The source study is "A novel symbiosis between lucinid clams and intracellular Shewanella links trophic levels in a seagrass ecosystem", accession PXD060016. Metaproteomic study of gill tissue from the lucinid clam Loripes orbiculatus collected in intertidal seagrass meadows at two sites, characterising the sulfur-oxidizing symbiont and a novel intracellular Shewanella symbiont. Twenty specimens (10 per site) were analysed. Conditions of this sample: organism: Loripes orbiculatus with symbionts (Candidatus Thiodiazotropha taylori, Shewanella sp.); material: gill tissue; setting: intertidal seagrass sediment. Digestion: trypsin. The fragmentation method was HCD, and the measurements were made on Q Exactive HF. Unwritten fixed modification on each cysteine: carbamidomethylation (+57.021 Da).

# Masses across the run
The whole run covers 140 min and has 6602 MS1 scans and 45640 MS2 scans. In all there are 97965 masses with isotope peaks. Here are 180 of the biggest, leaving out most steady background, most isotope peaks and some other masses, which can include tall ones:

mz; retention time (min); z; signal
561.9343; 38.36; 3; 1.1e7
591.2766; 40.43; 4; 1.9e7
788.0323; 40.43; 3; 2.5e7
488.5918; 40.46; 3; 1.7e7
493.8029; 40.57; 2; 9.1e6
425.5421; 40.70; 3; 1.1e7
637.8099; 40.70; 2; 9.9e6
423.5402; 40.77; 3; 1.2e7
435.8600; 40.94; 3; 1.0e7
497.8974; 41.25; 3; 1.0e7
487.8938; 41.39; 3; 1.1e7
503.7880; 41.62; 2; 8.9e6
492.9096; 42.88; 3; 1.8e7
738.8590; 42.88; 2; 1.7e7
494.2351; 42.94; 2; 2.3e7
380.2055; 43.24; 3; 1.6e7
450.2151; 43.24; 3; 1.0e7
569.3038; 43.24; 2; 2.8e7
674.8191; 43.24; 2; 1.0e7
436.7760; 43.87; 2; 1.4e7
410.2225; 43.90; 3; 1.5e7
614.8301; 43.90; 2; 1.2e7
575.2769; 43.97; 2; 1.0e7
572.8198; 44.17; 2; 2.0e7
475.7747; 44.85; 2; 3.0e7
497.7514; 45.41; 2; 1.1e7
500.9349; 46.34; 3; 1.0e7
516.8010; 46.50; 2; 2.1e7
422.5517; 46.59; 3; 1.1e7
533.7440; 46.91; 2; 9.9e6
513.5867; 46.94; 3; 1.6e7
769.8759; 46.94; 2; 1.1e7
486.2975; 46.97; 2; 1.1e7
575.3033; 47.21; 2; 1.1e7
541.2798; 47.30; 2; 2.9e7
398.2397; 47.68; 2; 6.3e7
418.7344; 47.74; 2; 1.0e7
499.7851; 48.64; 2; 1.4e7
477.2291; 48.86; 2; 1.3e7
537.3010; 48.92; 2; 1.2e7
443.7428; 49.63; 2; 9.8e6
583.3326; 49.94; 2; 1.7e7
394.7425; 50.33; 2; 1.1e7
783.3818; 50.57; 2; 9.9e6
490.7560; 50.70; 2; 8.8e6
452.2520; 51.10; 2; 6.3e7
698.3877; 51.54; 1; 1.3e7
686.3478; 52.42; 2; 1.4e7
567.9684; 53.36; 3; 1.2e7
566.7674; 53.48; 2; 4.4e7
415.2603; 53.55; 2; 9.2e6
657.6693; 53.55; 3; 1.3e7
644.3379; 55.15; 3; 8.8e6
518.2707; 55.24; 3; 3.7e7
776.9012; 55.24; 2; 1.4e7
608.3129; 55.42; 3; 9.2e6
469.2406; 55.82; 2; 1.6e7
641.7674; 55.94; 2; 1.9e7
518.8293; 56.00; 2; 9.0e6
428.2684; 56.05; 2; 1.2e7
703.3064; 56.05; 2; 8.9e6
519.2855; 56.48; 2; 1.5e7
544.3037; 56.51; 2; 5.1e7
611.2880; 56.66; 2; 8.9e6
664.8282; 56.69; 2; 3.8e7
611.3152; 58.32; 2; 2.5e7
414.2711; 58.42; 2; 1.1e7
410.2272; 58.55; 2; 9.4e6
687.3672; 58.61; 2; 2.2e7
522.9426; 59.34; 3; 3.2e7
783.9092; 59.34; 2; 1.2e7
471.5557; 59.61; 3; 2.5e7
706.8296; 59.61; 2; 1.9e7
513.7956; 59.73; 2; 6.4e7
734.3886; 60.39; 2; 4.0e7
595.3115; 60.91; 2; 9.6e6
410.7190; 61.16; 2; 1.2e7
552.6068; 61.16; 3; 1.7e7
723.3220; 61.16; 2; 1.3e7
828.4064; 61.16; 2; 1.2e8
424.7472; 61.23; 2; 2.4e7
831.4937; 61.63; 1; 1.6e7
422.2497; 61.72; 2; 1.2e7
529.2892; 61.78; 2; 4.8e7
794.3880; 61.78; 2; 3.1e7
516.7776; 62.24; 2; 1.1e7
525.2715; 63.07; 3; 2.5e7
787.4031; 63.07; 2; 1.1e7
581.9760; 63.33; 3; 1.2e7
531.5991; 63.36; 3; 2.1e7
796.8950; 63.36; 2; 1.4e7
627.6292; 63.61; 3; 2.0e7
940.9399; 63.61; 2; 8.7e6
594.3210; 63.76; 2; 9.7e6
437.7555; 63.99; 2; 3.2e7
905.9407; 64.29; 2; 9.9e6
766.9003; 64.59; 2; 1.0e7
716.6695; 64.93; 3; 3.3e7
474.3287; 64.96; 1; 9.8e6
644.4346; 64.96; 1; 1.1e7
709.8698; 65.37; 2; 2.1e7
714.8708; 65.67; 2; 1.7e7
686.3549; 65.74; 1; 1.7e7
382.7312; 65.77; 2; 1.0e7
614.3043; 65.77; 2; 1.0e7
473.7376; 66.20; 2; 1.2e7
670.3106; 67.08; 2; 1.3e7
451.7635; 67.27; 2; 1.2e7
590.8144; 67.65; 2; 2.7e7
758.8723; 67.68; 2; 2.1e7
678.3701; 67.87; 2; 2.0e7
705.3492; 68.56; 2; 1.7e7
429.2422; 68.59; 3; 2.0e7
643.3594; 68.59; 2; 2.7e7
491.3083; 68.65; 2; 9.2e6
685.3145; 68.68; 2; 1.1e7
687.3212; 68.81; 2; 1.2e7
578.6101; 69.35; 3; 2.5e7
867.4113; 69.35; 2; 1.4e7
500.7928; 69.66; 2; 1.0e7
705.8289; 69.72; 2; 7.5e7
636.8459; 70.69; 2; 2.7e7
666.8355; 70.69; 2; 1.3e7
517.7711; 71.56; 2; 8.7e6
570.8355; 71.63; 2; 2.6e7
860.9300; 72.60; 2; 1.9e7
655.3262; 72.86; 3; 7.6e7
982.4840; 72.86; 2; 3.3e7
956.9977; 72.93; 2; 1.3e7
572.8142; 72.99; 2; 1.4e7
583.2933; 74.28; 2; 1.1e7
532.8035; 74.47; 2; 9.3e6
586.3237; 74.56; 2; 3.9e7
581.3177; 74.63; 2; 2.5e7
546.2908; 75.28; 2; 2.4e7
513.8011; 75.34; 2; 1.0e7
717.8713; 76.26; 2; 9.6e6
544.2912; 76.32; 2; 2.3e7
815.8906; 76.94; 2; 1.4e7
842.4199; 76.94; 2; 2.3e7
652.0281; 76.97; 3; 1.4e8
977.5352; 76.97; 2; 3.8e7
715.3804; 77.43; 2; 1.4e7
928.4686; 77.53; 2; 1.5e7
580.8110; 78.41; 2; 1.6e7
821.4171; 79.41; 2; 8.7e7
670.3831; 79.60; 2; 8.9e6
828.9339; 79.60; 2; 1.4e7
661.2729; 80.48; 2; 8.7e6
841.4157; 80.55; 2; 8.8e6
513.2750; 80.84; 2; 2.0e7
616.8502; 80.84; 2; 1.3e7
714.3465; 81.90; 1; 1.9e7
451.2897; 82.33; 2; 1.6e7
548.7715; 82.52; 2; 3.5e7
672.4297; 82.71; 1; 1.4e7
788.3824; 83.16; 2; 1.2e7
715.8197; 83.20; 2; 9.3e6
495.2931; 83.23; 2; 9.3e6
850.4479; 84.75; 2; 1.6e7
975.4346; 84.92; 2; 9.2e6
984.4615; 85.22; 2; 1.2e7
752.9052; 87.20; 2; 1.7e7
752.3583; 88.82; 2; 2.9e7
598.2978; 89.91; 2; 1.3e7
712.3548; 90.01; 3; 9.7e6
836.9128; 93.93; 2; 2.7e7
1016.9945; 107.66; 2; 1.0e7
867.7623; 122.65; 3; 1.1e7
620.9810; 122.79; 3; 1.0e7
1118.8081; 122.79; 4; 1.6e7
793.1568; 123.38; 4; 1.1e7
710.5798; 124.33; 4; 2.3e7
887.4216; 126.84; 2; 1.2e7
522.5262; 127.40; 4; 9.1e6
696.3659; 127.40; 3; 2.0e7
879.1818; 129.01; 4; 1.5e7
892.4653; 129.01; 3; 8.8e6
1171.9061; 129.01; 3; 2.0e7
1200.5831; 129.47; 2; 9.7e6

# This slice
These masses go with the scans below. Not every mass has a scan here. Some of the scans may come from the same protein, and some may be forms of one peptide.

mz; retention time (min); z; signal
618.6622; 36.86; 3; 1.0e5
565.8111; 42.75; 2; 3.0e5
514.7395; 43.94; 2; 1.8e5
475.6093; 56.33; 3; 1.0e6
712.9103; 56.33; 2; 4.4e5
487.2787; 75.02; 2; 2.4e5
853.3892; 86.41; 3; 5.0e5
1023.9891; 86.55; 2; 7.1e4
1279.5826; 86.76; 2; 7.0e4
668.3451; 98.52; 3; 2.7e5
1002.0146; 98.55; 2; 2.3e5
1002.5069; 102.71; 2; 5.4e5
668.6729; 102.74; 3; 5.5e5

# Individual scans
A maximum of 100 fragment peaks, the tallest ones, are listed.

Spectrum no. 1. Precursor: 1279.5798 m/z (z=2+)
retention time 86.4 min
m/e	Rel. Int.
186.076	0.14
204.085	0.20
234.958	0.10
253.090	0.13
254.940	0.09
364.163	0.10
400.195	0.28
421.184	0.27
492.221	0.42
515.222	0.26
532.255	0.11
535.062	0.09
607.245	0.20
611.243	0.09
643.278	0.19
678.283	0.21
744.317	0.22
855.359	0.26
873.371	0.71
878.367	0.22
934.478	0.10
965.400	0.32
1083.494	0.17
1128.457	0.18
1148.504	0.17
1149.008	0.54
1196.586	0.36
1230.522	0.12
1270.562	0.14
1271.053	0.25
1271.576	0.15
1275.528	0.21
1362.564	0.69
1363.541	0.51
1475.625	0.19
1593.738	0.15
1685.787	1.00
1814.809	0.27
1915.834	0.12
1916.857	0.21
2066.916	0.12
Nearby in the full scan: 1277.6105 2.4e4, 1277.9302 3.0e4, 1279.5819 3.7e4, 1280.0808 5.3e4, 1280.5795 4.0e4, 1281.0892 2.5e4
Proposed sequence: VYHDQTEPLISFYSAEADAGGCK (99%)
From: Adenylate kinase (adk, A0A9E4U0F0, Candidatus Thiodiazotropha)
Fragment annotation: 364.163 [y3+], 421.184 [y4+], 492.221 [y5+], 607.245 [y6+], 678.283 [y7+], 878.367 [y9+], 965.400 [y10+], 1128.457 [y11+], 1275.528 [y12+], 1362.564 [y13+], 1475.625 [y14+], 1685.787 [y16+], 1814.809 [y17+], 1915.834 [y18+], 1148.504 [y21++], 400.195 [b3+], 515.222 [b4+], 643.278 [b5+], 744.317 [b6+], 873.371 [b7+], 1083.494 [b9+], 1196.586 [b10+], 1593.738 [b13+], 2066.916 [b18+], 855.359 [b7-H2O+], 1270.562 [p-H2O++], 1271.053 [p-NH3++], 253.090 [int HD]

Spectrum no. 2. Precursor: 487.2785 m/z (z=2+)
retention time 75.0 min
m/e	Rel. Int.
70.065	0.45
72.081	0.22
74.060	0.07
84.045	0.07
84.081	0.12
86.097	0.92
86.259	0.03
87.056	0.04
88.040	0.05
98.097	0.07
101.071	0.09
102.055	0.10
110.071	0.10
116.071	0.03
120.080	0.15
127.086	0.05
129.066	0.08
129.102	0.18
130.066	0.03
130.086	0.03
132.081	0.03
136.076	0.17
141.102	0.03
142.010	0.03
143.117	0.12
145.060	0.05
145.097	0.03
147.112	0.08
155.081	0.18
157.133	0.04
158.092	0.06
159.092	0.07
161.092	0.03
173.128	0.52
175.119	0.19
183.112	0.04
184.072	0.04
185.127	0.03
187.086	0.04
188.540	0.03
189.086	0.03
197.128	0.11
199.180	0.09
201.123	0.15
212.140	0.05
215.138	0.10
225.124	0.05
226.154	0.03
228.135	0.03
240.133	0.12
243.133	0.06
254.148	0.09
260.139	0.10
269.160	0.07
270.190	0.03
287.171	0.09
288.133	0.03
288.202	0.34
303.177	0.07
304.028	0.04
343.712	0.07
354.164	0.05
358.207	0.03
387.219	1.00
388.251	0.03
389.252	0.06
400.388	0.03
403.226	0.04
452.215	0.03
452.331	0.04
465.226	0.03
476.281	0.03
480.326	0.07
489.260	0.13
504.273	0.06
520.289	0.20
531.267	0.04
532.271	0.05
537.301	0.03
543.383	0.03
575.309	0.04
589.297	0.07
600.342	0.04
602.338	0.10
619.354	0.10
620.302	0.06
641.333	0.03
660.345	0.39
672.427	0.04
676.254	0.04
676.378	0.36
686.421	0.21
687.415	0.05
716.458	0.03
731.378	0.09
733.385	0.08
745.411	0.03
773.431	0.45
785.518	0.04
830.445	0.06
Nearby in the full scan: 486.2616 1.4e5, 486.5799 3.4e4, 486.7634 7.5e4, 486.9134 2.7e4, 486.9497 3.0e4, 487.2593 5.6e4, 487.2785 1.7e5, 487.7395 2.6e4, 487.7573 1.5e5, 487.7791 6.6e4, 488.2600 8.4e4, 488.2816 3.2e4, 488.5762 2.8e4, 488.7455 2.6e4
Proposed sequence: SLPGVMTIR (99%)
From: Nitrogenase protein alpha chain (nifD, A0A9E4K8I3, Candidatus Thiodiazotropha)
Fragment annotation: 175.119 [y1+], 288.202 [y2+], 389.252 [y3+], 520.289 [y4+], 619.354 [y5+], 676.378 [y6+], 773.431 [y7+], 387.219 [y7++], 201.123 [b2+], 158.092 [y1-NH3+], 270.190 [y2-H2O+], 183.112 [b2-H2O+], 173.128 [a2+], 127.086 [int PG-CO], 155.081 [int PG], 197.128 [int TI-H2O], 215.138 [int TI], 254.148 [int PGV], 70.065 [immonium P], 72.081 [immonium V], 74.060 [immonium T], 86.097 [immonium L/I]

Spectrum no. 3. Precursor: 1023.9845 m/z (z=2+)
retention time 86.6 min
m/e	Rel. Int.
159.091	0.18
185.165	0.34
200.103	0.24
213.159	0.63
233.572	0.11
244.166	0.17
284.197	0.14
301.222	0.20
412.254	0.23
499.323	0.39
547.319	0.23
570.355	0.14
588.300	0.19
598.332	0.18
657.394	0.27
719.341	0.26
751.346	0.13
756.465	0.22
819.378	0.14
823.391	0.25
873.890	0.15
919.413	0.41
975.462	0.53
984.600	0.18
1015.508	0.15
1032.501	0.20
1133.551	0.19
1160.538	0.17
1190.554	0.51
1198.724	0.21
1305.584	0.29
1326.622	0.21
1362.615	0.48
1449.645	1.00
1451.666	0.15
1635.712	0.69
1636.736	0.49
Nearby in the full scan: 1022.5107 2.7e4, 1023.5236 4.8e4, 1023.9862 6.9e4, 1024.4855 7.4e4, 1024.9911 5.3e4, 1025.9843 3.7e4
Proposed sequence: VIAQWSGDGTLAEMENTPK (90%)
From: Nitrogenase protein alpha chain (nifD, A0A9E4K8I3, Candidatus Thiodiazotropha)
Fragment annotation: 244.166 [y2+], 588.300 [y5+], 719.341 [y6+], 919.413 [y8+], 1032.501 [y9+], 1133.551 [y10+], 1190.554 [y11+], 1305.584 [y12+], 1362.615 [y13+], 1449.645 [y14+], 1635.712 [y15+], 213.159 [b2+], 284.197 [b3+], 412.254 [b4+], 598.332 [b5+], 873.890 [y16-NH3++], 185.165 [a2+], 200.103 [int AQ], 159.091 [immonium W]

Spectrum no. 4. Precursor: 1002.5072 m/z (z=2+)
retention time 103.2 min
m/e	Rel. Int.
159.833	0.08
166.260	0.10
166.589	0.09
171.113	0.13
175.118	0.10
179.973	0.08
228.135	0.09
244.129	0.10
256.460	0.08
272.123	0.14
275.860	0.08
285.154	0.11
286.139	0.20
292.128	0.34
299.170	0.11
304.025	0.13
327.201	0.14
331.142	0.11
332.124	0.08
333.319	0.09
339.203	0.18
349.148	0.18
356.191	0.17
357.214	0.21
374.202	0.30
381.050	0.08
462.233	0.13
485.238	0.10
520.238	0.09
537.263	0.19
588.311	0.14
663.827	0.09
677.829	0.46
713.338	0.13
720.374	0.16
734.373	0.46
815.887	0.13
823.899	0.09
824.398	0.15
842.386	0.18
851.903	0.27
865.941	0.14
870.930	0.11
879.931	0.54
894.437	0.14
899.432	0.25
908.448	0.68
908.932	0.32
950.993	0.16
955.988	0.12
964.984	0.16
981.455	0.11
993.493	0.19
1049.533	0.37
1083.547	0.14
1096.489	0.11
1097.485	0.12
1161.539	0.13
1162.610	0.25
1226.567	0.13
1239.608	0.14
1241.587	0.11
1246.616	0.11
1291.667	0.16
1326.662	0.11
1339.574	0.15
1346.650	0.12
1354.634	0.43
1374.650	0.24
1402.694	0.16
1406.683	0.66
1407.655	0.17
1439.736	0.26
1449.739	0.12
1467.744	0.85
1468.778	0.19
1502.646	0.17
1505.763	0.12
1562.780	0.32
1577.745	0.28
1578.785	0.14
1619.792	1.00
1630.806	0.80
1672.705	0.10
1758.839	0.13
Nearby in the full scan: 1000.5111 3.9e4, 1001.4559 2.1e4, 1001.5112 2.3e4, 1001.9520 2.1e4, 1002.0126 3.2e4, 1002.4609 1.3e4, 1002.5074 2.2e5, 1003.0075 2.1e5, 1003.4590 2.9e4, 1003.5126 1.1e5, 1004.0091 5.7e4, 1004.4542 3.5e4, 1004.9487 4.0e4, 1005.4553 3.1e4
Proposed sequence: IN(+0.98)GVGGVDEIRDQIYQGLG (90%)
From: Adenylate kinase (adk, A0A9E4U0F0, Candidatus Thiodiazotropha)
Fragment annotation: 374.202 [y4+], 537.263 [y5+], 1049.533 [y9+], 1162.610 [y10+], 1291.667 [y11+], 1406.683 [y12+], 1505.763 [y13+], 1562.780 [y14+], 1619.792 [y15+], 286.139 [b3+], 713.338 [b8+], 842.386 [b9+], 1354.634 [b13+], 677.829 [b13++], 1467.744 [b14+], 734.373 [b14++], 1630.806 [b15+], 1758.839 [b16+], 879.931 [b16++], 908.448 [b17++], 964.984 [b18++], 171.113 [y2-H2O+], 228.135 [y3-H2O+], 356.191 [y4-H2O+], 520.238 [y5-NH3+], 1449.739 [b14-H2O+], 870.930 [b16-H2O++], 899.432 [b17-H2O++], 955.988 [b18-H2O++], 1326.662 [a13+], 1439.736 [a14+], 993.493 [p-H2O++], 272.123 [int N(+0.98)GV], 292.128 [int YQ], 299.170 [int QGL], 349.148 [int YQG], 462.233 [int IYQG]

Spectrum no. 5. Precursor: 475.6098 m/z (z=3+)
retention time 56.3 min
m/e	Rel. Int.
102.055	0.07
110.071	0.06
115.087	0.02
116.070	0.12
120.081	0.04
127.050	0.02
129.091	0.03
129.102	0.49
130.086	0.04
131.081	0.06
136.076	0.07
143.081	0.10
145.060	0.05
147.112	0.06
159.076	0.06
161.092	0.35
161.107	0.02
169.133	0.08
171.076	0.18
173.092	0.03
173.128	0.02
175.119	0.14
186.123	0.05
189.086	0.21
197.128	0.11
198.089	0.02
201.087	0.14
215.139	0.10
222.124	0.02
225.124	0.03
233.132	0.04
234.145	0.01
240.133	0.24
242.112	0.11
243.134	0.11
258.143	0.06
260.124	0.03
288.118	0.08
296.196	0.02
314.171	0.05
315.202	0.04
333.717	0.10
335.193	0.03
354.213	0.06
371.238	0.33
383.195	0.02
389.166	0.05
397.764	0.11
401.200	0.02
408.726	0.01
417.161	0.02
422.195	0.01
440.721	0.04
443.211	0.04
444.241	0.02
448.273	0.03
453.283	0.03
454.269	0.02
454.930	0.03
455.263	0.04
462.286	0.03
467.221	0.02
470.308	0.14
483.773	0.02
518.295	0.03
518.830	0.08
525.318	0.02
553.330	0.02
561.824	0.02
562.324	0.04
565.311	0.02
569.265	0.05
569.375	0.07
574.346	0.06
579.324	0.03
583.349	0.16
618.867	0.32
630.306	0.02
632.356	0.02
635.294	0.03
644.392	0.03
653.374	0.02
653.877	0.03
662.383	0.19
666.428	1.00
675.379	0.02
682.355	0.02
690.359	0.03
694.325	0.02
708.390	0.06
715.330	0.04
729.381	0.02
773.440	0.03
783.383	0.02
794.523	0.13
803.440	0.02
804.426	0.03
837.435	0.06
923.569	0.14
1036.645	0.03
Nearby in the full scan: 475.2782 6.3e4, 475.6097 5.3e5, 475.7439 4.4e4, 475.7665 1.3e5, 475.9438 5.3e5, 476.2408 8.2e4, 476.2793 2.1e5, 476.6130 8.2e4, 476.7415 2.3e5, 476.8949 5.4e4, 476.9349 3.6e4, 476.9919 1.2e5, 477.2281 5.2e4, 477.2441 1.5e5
Proposed sequence: TSAEIEKPVVPVR (99%)
From: Nitrogenase protein alpha chain (nifD, A0A9E4K8I3, Candidatus Thiodiazotropha)
Fragment annotation: 175.119 [y1+], 371.238 [y3+], 186.123 [y3++], 470.308 [y4+], 569.375 [y5+], 666.428 [y6+], 333.717 [y6++], 794.523 [y7+], 397.764 [y7++], 923.569 [y8+], 462.286 [y8++], 1036.645 [y9+], 518.830 [y9++], 583.349 [y10++], 618.867 [y11++], 662.383 [y12++], 189.086 [b2+], 260.124 [b3+], 389.166 [b4+], 354.213 [y3-NH3+], 453.283 [y4-NH3+], 574.346 [y10-H2O++], 653.374 [y12-H2O++], 653.877 [y12-NH3++], 171.076 [b2-H2O+], 242.112 [b3-H2O+], 161.092 [a2+], 131.081 [int SA-CO], 159.076 [int SA], 169.133 [int PV-CO], 173.092 [int AE-CO], 197.128 [int PV], 201.087 [int AE], 215.139 [int EI-CO], 225.124 [int EI-H2O], 240.133 [int EK-H2O], 243.134 [int EI], 258.143 [int EK], 288.118 [int SAE], 296.196 [int PVV], 314.171 [int AEI], 401.200 [int SAEI], 443.211 [int AEIE], 102.055 [immonium E]

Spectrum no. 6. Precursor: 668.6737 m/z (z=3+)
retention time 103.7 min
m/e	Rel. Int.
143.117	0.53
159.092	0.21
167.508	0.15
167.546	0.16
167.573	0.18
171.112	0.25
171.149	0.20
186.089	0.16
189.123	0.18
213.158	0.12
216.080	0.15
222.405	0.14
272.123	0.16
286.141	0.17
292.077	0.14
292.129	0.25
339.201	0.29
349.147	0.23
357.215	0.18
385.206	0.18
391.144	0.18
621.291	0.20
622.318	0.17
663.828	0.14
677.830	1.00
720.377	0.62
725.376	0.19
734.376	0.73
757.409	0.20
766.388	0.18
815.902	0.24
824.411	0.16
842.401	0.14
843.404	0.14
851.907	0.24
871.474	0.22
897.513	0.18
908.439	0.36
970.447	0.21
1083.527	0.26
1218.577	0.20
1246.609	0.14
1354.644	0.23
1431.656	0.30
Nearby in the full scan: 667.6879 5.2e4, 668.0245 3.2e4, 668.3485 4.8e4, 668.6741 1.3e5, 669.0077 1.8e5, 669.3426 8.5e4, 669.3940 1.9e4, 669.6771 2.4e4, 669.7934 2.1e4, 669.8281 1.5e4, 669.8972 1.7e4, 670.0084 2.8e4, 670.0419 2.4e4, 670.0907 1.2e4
Same neutral mass as scan 4, in a different charge state and at about the same time. Shared peaks include that scan's b3+, b9+, b13+, b13++, b14++ and b17++.
Proposed sequence: IN(+0.98)GVGGVDEIRDQIYQGLG (85%)
From: Adenylate kinase (adk, A0A9E4U0F0, Candidatus Thiodiazotropha)
Fragment annotation: 189.123 [y2+], 286.141 [b3+], 385.206 [b4+], 842.401 [b9+], 1354.644 [b13+], 677.830 [b13++], 734.376 [b14++], 815.902 [b15++], 908.439 [b17++], 171.112 [y2-H2O+], 725.376 [b14-H2O++], 272.123 [int N(+0.98)GV], 349.147 [int YQG], 843.404 [b9+ iso1]

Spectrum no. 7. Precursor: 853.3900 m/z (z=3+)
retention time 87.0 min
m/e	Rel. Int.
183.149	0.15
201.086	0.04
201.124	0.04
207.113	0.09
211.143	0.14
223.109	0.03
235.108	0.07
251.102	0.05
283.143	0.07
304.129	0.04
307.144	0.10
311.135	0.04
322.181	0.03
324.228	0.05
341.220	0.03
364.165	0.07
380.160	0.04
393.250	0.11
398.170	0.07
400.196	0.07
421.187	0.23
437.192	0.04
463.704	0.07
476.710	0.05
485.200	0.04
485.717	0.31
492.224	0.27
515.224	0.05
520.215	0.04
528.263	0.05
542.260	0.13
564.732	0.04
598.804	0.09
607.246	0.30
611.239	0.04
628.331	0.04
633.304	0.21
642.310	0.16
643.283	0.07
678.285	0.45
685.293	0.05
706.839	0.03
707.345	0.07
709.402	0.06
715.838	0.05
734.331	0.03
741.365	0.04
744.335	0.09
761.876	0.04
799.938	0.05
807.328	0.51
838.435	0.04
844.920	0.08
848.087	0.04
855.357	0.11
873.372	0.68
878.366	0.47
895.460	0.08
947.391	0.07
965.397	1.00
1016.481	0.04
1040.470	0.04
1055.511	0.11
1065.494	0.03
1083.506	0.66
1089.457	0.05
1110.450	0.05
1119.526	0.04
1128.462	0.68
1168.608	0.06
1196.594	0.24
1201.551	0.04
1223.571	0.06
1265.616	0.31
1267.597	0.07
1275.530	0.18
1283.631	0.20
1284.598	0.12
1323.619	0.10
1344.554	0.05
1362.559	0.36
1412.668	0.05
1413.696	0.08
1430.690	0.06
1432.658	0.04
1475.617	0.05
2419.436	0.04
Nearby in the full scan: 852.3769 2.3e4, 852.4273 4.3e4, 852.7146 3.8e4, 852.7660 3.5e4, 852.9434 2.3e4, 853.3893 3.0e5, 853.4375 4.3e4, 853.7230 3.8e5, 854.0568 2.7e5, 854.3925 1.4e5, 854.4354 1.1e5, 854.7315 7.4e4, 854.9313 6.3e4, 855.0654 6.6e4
Same neutral mass as scan 1, in a different charge state. Recurring here: that scan's y5+, y6+, y7+, y9+, y10+, y11+, y12+ and y13+.
Proposed sequence: VYHDQTEPLISFYSAEADAGGCK (99%)
From: Adenylate kinase (adk, A0A9E4U0F0, Candidatus Thiodiazotropha)
Fragment annotation: 307.144 [y2+], 364.165 [y3+], 421.187 [y4+], 492.224 [y5+], 607.246 [y6+], 304.129 [y6++], 678.285 [y7+], 807.328 [y8+], 878.366 [y9+], 965.397 [y10+], 1128.462 [y11+], 564.732 [y11++], 1275.530 [y12+], 1362.559 [y13+], 400.196 [b3+], 515.224 [b4+], 643.283 [b5+], 744.335 [b6+], 873.372 [b7+], 437.192 [b7++], 485.717 [b8++], 1083.506 [b9+], 542.260 [b9++], 1196.594 [b10+], 598.804 [b10++], 1283.631 [b11+], 642.310 [b11++], 1430.690 [b12+], 715.838 [b12++], 947.391 [y10-H2O+], 1110.450 [y11-H2O+], 1344.554 [y13-H2O+], 855.357 [b7-H2O+], 476.710 [b8-H2O++], 1065.494 [b9-H2O+], 1265.616 [b11-H2O+], 633.304 [b11-H2O++], 1412.668 [b12-H2O+], 706.839 [b12-H2O++], 707.345 [b12-NH3++], 1055.511 [a9+], 183.149 [int PL-CO], 201.086 [int AE], 201.124 [int IS], 207.113 [int SF-CO], 211.143 [int PL], 223.109 [int YS-CO], 235.108 [int SF], 251.102 [int YS], 324.228 [int PLI], 380.160 [int SFY-H2O], 398.170 [int SFY], 485.200 [int SFYS]

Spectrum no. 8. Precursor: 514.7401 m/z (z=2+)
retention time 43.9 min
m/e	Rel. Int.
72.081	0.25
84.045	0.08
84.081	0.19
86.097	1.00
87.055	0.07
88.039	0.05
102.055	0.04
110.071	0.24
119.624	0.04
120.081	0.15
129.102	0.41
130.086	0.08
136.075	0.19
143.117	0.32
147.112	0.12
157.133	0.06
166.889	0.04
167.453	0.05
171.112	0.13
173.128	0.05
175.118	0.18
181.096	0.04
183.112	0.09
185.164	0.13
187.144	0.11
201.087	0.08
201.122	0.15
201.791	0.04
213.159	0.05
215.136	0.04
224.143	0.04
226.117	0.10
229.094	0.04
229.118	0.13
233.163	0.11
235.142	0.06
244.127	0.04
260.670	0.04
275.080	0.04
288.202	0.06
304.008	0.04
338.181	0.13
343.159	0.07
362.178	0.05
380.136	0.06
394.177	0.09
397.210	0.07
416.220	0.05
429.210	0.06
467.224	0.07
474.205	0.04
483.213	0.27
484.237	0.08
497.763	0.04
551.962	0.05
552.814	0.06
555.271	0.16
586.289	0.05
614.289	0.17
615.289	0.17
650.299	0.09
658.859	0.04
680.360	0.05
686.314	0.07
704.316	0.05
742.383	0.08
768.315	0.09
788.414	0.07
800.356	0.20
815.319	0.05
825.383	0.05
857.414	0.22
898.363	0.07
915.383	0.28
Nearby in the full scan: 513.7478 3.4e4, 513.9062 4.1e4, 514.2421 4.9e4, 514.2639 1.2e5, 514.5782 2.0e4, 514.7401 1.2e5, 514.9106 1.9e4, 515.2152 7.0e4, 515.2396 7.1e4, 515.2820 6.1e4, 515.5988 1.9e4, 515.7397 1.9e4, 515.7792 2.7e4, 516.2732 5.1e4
Proposed sequence: IDNMASSYK (99%)
Fragment annotation: 147.112 [y1+], 397.210 [y3+], 484.237 [y4+], 555.271 [y5+], 686.314 [y6+], 800.356 [y7+], 915.383 [y8+], 229.118 [b2+], 343.159 [b3+], 129.102 [y1-H2O+], 130.086 [y1-NH3+], 898.363 [y8-NH3+], 201.122 [a2+], 84.081 [immonium K-NH3], 86.097 [immonium L/I], 87.055 [immonium N], 88.039 [immonium D], 136.075 [immonium Y]

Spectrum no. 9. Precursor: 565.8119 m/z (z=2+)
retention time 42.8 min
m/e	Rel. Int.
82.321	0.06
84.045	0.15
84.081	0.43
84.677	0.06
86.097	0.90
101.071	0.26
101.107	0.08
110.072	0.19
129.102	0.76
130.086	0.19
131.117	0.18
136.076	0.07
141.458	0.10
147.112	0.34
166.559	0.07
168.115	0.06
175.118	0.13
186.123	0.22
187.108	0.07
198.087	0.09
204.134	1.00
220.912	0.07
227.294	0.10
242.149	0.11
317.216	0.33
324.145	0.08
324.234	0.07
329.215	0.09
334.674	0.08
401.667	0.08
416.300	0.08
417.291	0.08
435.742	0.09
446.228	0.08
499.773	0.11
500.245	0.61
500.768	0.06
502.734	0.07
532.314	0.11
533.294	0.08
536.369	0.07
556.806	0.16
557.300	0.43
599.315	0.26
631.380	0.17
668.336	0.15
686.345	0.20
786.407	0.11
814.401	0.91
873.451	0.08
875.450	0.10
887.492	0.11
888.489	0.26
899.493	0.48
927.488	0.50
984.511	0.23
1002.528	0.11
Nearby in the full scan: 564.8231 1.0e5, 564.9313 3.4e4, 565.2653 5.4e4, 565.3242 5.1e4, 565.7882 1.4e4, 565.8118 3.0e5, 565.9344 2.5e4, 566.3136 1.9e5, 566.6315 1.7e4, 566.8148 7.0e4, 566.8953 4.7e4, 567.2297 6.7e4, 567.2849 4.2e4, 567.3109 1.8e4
Proposed sequence: AEWLVSQLGK (45%)
From: DNA recombination protein rmuC (rmuC, A0A380BY65, Shewanella algae), if the peptide is right
Fragment annotation: 147.112 [y1+], 204.134 [y2+], 317.216 [y3+], 532.314 [y5+], 631.380 [y6+], 500.245 [b4+], 599.315 [b5+], 686.345 [b6+], 814.401 [b7+], 927.488 [b8+], 984.511 [b9+], 129.102 [y1-H2O+], 130.086 [y1-NH3+], 186.123 [y2-H2O+], 187.108 [y2-NH3+], 668.336 [b6-H2O+], 786.407 [a7+], 899.493 [a8+], 556.806 [p-H2O++], 557.300 [p-NH3++], 242.149 [int QL], 84.045 [immonium E-H2O], 84.081 [immonium K-NH3], 86.097 [immonium L/I], 101.071 [immonium Q], 101.107 [immonium K]

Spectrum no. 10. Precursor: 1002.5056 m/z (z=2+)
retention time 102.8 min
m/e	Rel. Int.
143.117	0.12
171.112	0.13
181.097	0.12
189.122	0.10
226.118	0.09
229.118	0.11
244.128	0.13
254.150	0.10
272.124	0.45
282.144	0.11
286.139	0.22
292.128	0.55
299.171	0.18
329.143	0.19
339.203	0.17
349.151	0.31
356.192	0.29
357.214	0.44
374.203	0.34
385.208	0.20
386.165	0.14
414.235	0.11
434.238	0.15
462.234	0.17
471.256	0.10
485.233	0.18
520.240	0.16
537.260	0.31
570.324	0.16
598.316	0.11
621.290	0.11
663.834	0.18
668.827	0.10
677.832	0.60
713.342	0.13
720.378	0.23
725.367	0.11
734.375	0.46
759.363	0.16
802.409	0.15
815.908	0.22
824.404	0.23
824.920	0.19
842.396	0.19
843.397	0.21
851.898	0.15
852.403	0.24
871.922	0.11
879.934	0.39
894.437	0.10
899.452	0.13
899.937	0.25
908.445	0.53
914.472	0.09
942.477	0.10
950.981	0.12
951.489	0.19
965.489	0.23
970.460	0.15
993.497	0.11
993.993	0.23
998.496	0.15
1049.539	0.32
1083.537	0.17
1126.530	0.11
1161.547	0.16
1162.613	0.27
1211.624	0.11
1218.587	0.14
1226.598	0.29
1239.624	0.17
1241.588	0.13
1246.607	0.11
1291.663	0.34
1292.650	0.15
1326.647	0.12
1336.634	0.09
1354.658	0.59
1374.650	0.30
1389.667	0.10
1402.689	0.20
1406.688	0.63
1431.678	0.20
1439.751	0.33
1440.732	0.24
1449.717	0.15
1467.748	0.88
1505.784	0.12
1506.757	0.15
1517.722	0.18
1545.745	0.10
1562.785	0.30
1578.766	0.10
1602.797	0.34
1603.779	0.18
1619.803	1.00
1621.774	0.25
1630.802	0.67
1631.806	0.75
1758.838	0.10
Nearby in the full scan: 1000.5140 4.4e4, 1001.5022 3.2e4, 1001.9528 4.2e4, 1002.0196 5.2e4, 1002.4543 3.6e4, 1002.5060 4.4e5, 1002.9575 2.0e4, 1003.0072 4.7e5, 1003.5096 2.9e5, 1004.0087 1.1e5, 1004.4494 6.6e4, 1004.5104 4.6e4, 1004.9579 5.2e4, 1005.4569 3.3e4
The same neutral mass as scan 6, in a different charge state. Recurring here: that scan's b4+, b9+, b13+, b13++, b14++, b15++, b17++ and y2+.
Proposed sequence: IN(+0.98)GVGGVDEIRDQIYQGLG (98%)
From: Adenylate kinase (adk, A0A9E4U0F0, Candidatus Thiodiazotropha)
Fragment annotation: 189.122 [y2+], 374.203 [y4+], 537.260 [y5+], 1049.539 [y9+], 1162.613 [y10+], 1291.663 [y11+], 1406.688 [y12+], 1562.785 [y14+], 1619.803 [y15+], 229.118 [b2+], 286.139 [b3+], 385.208 [b4+], 598.316 [b7+], 713.342 [b8+], 842.396 [b9+], 1226.598 [b12+], 1354.658 [b13+], 677.832 [b13++], 1467.748 [b14+], 734.375 [b14++], 1630.802 [b15+], 815.908 [b15++], 879.934 [b16++], 908.445 [b17++], 171.112 [y2-H2O+], 356.192 [y4-H2O+], 520.240 [y5-NH3+], 1389.667 [y12-NH3+], 1545.745 [y14-NH3+], 1336.634 [b13-H2O+], 668.827 [b13-H2O++], 1449.717 [b14-H2O+], 725.367 [b14-H2O++], 899.452 [b17-H2O++], 899.937 [b17-NH3++], 357.214 [a4+], 570.324 [a7+], 1439.751 [a14+], 993.497 [p-H2O++], 993.993 [p-NH3++], 272.124 [int N(+0.98)GV], 292.128 [int YQ], 299.171 [int QGL], 329.143 [int N(+0.98)GVG], 349.151 [int YQG], 462.234 [int IYQG], 1631.806 [b15+ iso1]

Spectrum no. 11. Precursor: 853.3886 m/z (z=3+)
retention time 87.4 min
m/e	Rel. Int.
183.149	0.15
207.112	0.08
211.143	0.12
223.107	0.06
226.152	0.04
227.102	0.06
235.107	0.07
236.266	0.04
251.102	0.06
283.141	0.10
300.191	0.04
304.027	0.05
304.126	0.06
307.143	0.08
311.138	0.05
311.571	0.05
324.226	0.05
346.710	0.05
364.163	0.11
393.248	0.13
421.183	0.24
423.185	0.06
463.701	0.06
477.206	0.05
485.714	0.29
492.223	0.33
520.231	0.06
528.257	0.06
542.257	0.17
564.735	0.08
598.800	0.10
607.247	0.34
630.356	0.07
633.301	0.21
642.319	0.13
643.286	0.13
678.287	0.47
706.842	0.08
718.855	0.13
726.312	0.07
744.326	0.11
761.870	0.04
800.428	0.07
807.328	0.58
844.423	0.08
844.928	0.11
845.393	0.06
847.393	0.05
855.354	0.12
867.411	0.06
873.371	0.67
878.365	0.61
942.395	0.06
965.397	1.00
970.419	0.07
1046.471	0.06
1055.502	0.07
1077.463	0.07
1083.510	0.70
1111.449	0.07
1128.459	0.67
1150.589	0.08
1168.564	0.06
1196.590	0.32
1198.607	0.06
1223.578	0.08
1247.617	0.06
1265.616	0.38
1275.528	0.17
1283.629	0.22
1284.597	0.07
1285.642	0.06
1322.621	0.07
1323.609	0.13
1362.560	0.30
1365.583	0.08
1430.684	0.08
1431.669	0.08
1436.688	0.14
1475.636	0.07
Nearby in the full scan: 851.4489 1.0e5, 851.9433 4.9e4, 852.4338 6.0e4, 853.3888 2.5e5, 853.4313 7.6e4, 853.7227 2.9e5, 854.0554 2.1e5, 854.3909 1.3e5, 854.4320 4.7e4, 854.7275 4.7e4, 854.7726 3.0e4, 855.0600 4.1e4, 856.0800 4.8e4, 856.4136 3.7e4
Same neutral mass as scan 1, at another charge. Shared peaks include that scan's y6+, y7+, y9+, y10+, y11+, y12+, y13+ and y14+.
Proposed sequence: VYHDQTEPLISFYSAEADAGGCK (99%)
From: Adenylate kinase (adk, A0A9E4U0F0, Candidatus Thiodiazotropha)
Fragment annotation: 307.143 [y2+], 364.163 [y3+], 421.183 [y4+], 492.223 [y5+], 607.247 [y6+], 304.126 [y6++], 678.287 [y7+], 807.328 [y8+], 878.365 [y9+], 965.397 [y10+], 1128.459 [y11+], 564.735 [y11++], 1275.528 [y12+], 1362.560 [y13+], 1475.636 [y14+], 643.286 [b5+], 744.326 [b6+], 873.371 [b7+], 970.419 [b8+], 485.714 [b8++], 1083.510 [b9+], 542.257 [b9++], 1196.590 [b10+], 598.800 [b10++], 1283.629 [b11+], 642.319 [b11++], 1430.684 [b12+], 726.312 [b6-H2O+], 855.354 [b7-H2O+], 477.206 [b8-NH3++], 1265.616 [b11-H2O+], 633.301 [b11-H2O++], 706.842 [b12-H2O++], 867.411 [b15-H2O++], 847.393 [p-H2O+++], 183.149 [int PL-CO], 207.112 [int SF-CO], 211.143 [int PL], 223.107 [int YS-CO], 227.102 [int EP], 235.107 [int SF], 251.102 [int YS], 283.141 [int FY-CO], 311.138 [int FY], 324.226 [int PLI]

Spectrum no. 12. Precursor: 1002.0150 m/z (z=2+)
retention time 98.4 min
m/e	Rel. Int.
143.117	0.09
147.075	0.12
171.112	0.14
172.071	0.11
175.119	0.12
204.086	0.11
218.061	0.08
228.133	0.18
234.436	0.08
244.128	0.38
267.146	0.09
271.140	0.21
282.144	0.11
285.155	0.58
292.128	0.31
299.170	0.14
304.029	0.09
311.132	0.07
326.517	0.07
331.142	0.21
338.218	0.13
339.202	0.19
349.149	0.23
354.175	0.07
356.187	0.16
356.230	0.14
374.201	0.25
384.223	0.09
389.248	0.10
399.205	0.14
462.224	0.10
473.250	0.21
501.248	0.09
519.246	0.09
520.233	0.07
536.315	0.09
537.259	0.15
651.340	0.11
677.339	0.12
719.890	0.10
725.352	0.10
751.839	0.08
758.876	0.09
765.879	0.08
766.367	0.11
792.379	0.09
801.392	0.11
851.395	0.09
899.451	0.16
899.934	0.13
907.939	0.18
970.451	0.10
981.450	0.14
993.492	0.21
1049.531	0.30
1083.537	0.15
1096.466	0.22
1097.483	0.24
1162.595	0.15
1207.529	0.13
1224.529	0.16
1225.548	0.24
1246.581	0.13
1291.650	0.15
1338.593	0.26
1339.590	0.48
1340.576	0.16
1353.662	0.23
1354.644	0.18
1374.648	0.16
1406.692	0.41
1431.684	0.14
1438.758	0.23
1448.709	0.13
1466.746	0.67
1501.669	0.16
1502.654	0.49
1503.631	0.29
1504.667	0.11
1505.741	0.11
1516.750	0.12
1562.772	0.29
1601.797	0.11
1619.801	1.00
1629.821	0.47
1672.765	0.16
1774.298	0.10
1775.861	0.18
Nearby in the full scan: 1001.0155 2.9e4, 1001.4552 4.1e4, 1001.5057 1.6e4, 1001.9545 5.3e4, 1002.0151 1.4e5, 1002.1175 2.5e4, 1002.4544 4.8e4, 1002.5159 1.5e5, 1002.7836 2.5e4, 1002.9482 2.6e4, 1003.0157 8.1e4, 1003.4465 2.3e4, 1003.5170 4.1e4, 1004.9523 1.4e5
Against scan 10, the neutral mass is about 0.98 Da lighter. Recurring here: scan 10's y4+, y5+, y9+, y10+, y11+, y12+, y14+ and y15+. Moved by the same mass, divided by the ion's charge: scan 10's b2+ to 228.133, b3+ to 285.155, b4+ to 384.223, b13+ to 1353.662, b13++ to 677.339.
Proposed sequence: INGVGGVDEIRDQIYQGLG (99%)
From: Adenylate kinase (adk, A0A9E4U0F0, Candidatus Thiodiazotropha)
Fragment annotation: 374.201 [y4+], 537.259 [y5+], 1049.531 [y9+], 1162.595 [y10+], 1291.650 [y11+], 1406.692 [y12+], 1505.741 [y13+], 1562.772 [y14+], 1619.801 [y15+], 1775.861 [y17+], 228.133 [b2+], 285.155 [b3+], 384.223 [b4+], 1353.662 [b13+], 677.339 [b13++], 1466.746 [b14+], 1629.821 [b15+], 907.939 [b17++], 171.112 [y2-H2O+], 520.233 [y5-NH3+], 1601.797 [y15-H2O+], 801.392 [y15-H2O++], 267.146 [b3-H2O+], 725.352 [b14-NH3++], 899.451 [b17-NH3++], 356.230 [a4+], 1438.758 [a14+], 993.492 [p-NH3++], 271.140 [int NGV], 299.170 [int QGL], 349.149 [int YQG]

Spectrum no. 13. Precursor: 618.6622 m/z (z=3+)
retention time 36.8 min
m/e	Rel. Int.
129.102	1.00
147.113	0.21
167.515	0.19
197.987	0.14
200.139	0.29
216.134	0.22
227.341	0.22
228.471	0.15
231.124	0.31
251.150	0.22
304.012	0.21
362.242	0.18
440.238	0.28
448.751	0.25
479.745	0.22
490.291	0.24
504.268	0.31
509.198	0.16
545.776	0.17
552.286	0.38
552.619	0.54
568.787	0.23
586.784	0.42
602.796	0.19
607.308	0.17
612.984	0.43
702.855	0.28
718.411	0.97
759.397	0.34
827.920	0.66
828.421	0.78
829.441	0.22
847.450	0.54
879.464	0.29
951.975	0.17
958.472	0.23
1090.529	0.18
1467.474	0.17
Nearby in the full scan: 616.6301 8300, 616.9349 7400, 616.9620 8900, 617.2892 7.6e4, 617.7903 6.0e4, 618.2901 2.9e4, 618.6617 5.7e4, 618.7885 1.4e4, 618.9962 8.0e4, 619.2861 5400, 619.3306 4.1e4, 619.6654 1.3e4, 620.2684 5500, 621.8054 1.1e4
Proposed sequence: AKHLTVNDQEVEQSKK (99%)
From: Nitrogenase protein alpha chain (nifD, A0A9E4K8I3, Candidatus Thiodiazotropha)
Fragment annotation: 147.113 [y1+], 362.242 [y3+], 490.291 [y4+], 718.411 [y6+], 847.450 [y7+], 1090.529 [y9+], 545.776 [y9++], 602.796 [y10++], 702.855 [y12++], 759.397 [y13++], 827.920 [y14++], 552.286 [y14+++], 200.139 [b2+], 879.464 [b8+], 440.238 [b8++], 504.268 [b9++], 568.787 [b10++], 129.102 [y1-H2O+], 829.441 [y7-H2O+], 958.472 [y8-NH3+], 479.745 [y8-NH3++], 612.984 [p-NH3+++], 216.134 [int SK], 251.150 [int HL], 552.619 [y14+++ iso1], 828.421 [y14++ iso1]

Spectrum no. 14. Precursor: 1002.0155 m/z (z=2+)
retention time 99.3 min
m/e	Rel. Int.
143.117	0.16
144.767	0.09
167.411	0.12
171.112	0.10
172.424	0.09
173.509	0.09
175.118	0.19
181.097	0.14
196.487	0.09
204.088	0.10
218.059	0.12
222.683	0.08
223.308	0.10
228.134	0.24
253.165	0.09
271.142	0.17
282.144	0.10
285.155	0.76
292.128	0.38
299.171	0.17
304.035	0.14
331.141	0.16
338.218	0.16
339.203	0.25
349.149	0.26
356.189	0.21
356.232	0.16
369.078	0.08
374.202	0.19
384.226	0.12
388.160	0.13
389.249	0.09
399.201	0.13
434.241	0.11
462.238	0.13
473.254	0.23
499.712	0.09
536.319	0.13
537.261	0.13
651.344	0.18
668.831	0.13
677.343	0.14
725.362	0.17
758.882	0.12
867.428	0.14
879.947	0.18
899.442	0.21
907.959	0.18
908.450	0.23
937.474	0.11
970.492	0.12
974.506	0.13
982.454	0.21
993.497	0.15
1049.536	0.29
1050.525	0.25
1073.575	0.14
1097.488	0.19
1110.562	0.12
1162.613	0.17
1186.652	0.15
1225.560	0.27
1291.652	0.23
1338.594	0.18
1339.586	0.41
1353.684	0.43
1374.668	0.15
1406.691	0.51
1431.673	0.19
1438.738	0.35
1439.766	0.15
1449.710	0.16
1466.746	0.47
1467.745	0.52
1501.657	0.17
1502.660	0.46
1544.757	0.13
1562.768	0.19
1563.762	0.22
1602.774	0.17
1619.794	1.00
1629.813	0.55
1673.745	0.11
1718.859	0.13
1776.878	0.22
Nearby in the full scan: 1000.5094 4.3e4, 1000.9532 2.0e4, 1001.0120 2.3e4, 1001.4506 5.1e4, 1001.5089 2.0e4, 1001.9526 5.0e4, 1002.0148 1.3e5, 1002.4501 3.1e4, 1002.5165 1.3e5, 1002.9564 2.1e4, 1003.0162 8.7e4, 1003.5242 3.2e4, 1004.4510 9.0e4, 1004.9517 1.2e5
Same precursor as scan 12. Shared peaks include that scan's y4+, y5+, y9+, y10+, y11+, y12+, y14+ and y15+.
Proposed sequence: INGVGGVDEIRDQIYQGLG (99%)
From: Adenylate kinase (adk, A0A9E4U0F0, Candidatus Thiodiazotropha)
Fragment annotation: 374.202 [y4+], 537.261 [y5+], 1049.536 [y9+], 1162.613 [y10+], 1291.652 [y11+], 1406.691 [y12+], 1562.768 [y14+], 1619.794 [y15+], 1718.859 [y16+], 228.134 [b2+], 285.155 [b3+], 384.226 [b4+], 1353.684 [b13+], 677.343 [b13++], 1466.746 [b14+], 1629.813 [b15+], 907.959 [b17++], 171.112 [y2-H2O+], 356.189 [y4-H2O+], 1544.757 [y14-H2O+], 1602.774 [y15-NH3+], 879.947 [y17-NH3++], 937.474 [b10-NH3+], 668.831 [b13-NH3++], 1449.710 [b14-NH3+], 725.362 [b14-NH3++], 899.442 [b17-NH3++], 993.497 [p-NH3++], 292.128 [int YQ], 299.171 [int QGL], 349.149 [int YQG], 1467.745 [b14+ iso1], 1563.762 [y14+ iso1]

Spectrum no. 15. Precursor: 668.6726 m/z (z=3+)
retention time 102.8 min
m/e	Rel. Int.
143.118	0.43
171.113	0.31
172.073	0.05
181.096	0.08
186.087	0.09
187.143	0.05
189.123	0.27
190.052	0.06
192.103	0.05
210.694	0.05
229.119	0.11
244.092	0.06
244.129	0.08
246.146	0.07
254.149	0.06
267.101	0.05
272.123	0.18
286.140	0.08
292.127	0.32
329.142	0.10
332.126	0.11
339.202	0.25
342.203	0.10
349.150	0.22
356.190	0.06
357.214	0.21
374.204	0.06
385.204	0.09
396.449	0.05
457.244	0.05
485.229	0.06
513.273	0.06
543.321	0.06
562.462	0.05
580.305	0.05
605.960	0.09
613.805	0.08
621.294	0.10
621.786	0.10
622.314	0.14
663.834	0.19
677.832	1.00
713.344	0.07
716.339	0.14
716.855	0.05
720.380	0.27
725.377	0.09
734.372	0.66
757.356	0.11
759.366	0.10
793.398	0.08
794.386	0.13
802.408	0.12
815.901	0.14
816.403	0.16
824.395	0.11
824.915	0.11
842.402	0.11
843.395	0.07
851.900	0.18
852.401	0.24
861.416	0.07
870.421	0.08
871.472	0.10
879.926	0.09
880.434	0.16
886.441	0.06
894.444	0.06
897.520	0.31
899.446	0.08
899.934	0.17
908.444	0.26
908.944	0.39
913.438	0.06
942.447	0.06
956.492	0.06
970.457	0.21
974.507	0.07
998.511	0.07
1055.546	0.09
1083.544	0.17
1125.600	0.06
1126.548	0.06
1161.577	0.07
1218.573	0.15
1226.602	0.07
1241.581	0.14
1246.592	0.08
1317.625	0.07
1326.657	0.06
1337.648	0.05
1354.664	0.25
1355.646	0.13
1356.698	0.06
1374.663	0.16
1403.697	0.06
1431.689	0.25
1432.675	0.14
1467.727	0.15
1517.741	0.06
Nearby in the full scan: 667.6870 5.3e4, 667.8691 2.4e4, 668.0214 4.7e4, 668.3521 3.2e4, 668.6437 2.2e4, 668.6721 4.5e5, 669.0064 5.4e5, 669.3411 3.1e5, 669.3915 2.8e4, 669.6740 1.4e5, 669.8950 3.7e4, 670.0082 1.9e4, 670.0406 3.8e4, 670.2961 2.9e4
Same neutral mass as scan 10, at another charge and at about the same time. Recurring here: that scan's b13++, b14+, b14++, b15++, b16++, b17++, y2+ and y4+.
Proposed sequence: IN(+0.98)GVGGVDEIRDQIYQGLG (98%)
From: Adenylate kinase (adk, A0A9E4U0F0, Candidatus Thiodiazotropha)
Fragment annotation: 189.123 [y2+], 246.146 [y3+], 374.204 [y4+], 229.119 [b2+], 286.140 [b3+], 385.204 [b4+], 713.344 [b8+], 842.402 [b9+], 1226.602 [b12+], 613.805 [b12++], 1354.664 [b13+], 677.832 [b13++], 1467.727 [b14+], 734.372 [b14++], 815.901 [b15++], 879.926 [b16++], 908.444 [b17++], 171.113 [y2-H2O+], 356.190 [y4-H2O+], 580.305 [b7-H2O+], 1337.648 [b13-NH3+], 725.377 [b14-H2O++], 899.446 [b17-H2O++], 899.934 [b17-NH3++], 956.492 [b18-NH3++], 357.214 [a4+], 1326.657 [a13+], 272.123 [int N(+0.98)GV], 329.142 [int N(+0.98)GVG], 349.150 [int YQG], 513.273 [int IRDQ], 816.403 [b15++ iso1], 880.434 [b16++ iso1], 908.944 [b17++ iso1]

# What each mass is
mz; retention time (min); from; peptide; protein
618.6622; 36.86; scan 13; AKHLTVNDQEVEQSKK; nifD
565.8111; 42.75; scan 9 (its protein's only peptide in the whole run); AEWLVSQLGK (only a guess); rmuC, if the peptide is right (rests on one peptide)
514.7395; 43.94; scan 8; IDNMASSYK; -
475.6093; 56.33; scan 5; TSAEIEKPVVPVR; nifD
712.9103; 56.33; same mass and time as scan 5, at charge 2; TSAEIEKPVVPVR; nifD
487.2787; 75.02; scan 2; SLPGVMTIR; nifD
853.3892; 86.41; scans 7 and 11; VYHDQTEPLISFYSAEADAGGCK; adk
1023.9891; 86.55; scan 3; VIAQWSGDGTLAEMENTPK; nifD
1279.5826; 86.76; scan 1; VYHDQTEPLISFYSAEADAGGCK; adk
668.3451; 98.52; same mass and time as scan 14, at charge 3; INGVGGVDEIRDQIYQGLG; adk
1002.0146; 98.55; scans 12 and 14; INGVGGVDEIRDQIYQGLG; adk
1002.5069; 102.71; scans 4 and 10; IN(+0.98)GVGGVDEIRDQIYQGLG; adk
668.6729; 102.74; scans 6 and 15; IN(+0.98)GVGGVDEIRDQIYQGLG; adk

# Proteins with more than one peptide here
- Scans 1, 4, 6, 7, 10, 11, 12, 14 and 15: 2 peptides of Adenylate kinase (adk, A0A9E4U0F0, Candidatus Thiodiazotropha). These scans cover residues 170-192 and 196-214 of its 214 residues.
- Scans 2, 3, 5 and 13: 4 peptides of Nitrogenase protein alpha chain (nifD, A0A9E4K8I3, Candidatus Thiodiazotropha). These scans cover residues 29-44, 52-60, 170-182 and 249-267 of its 493 residues.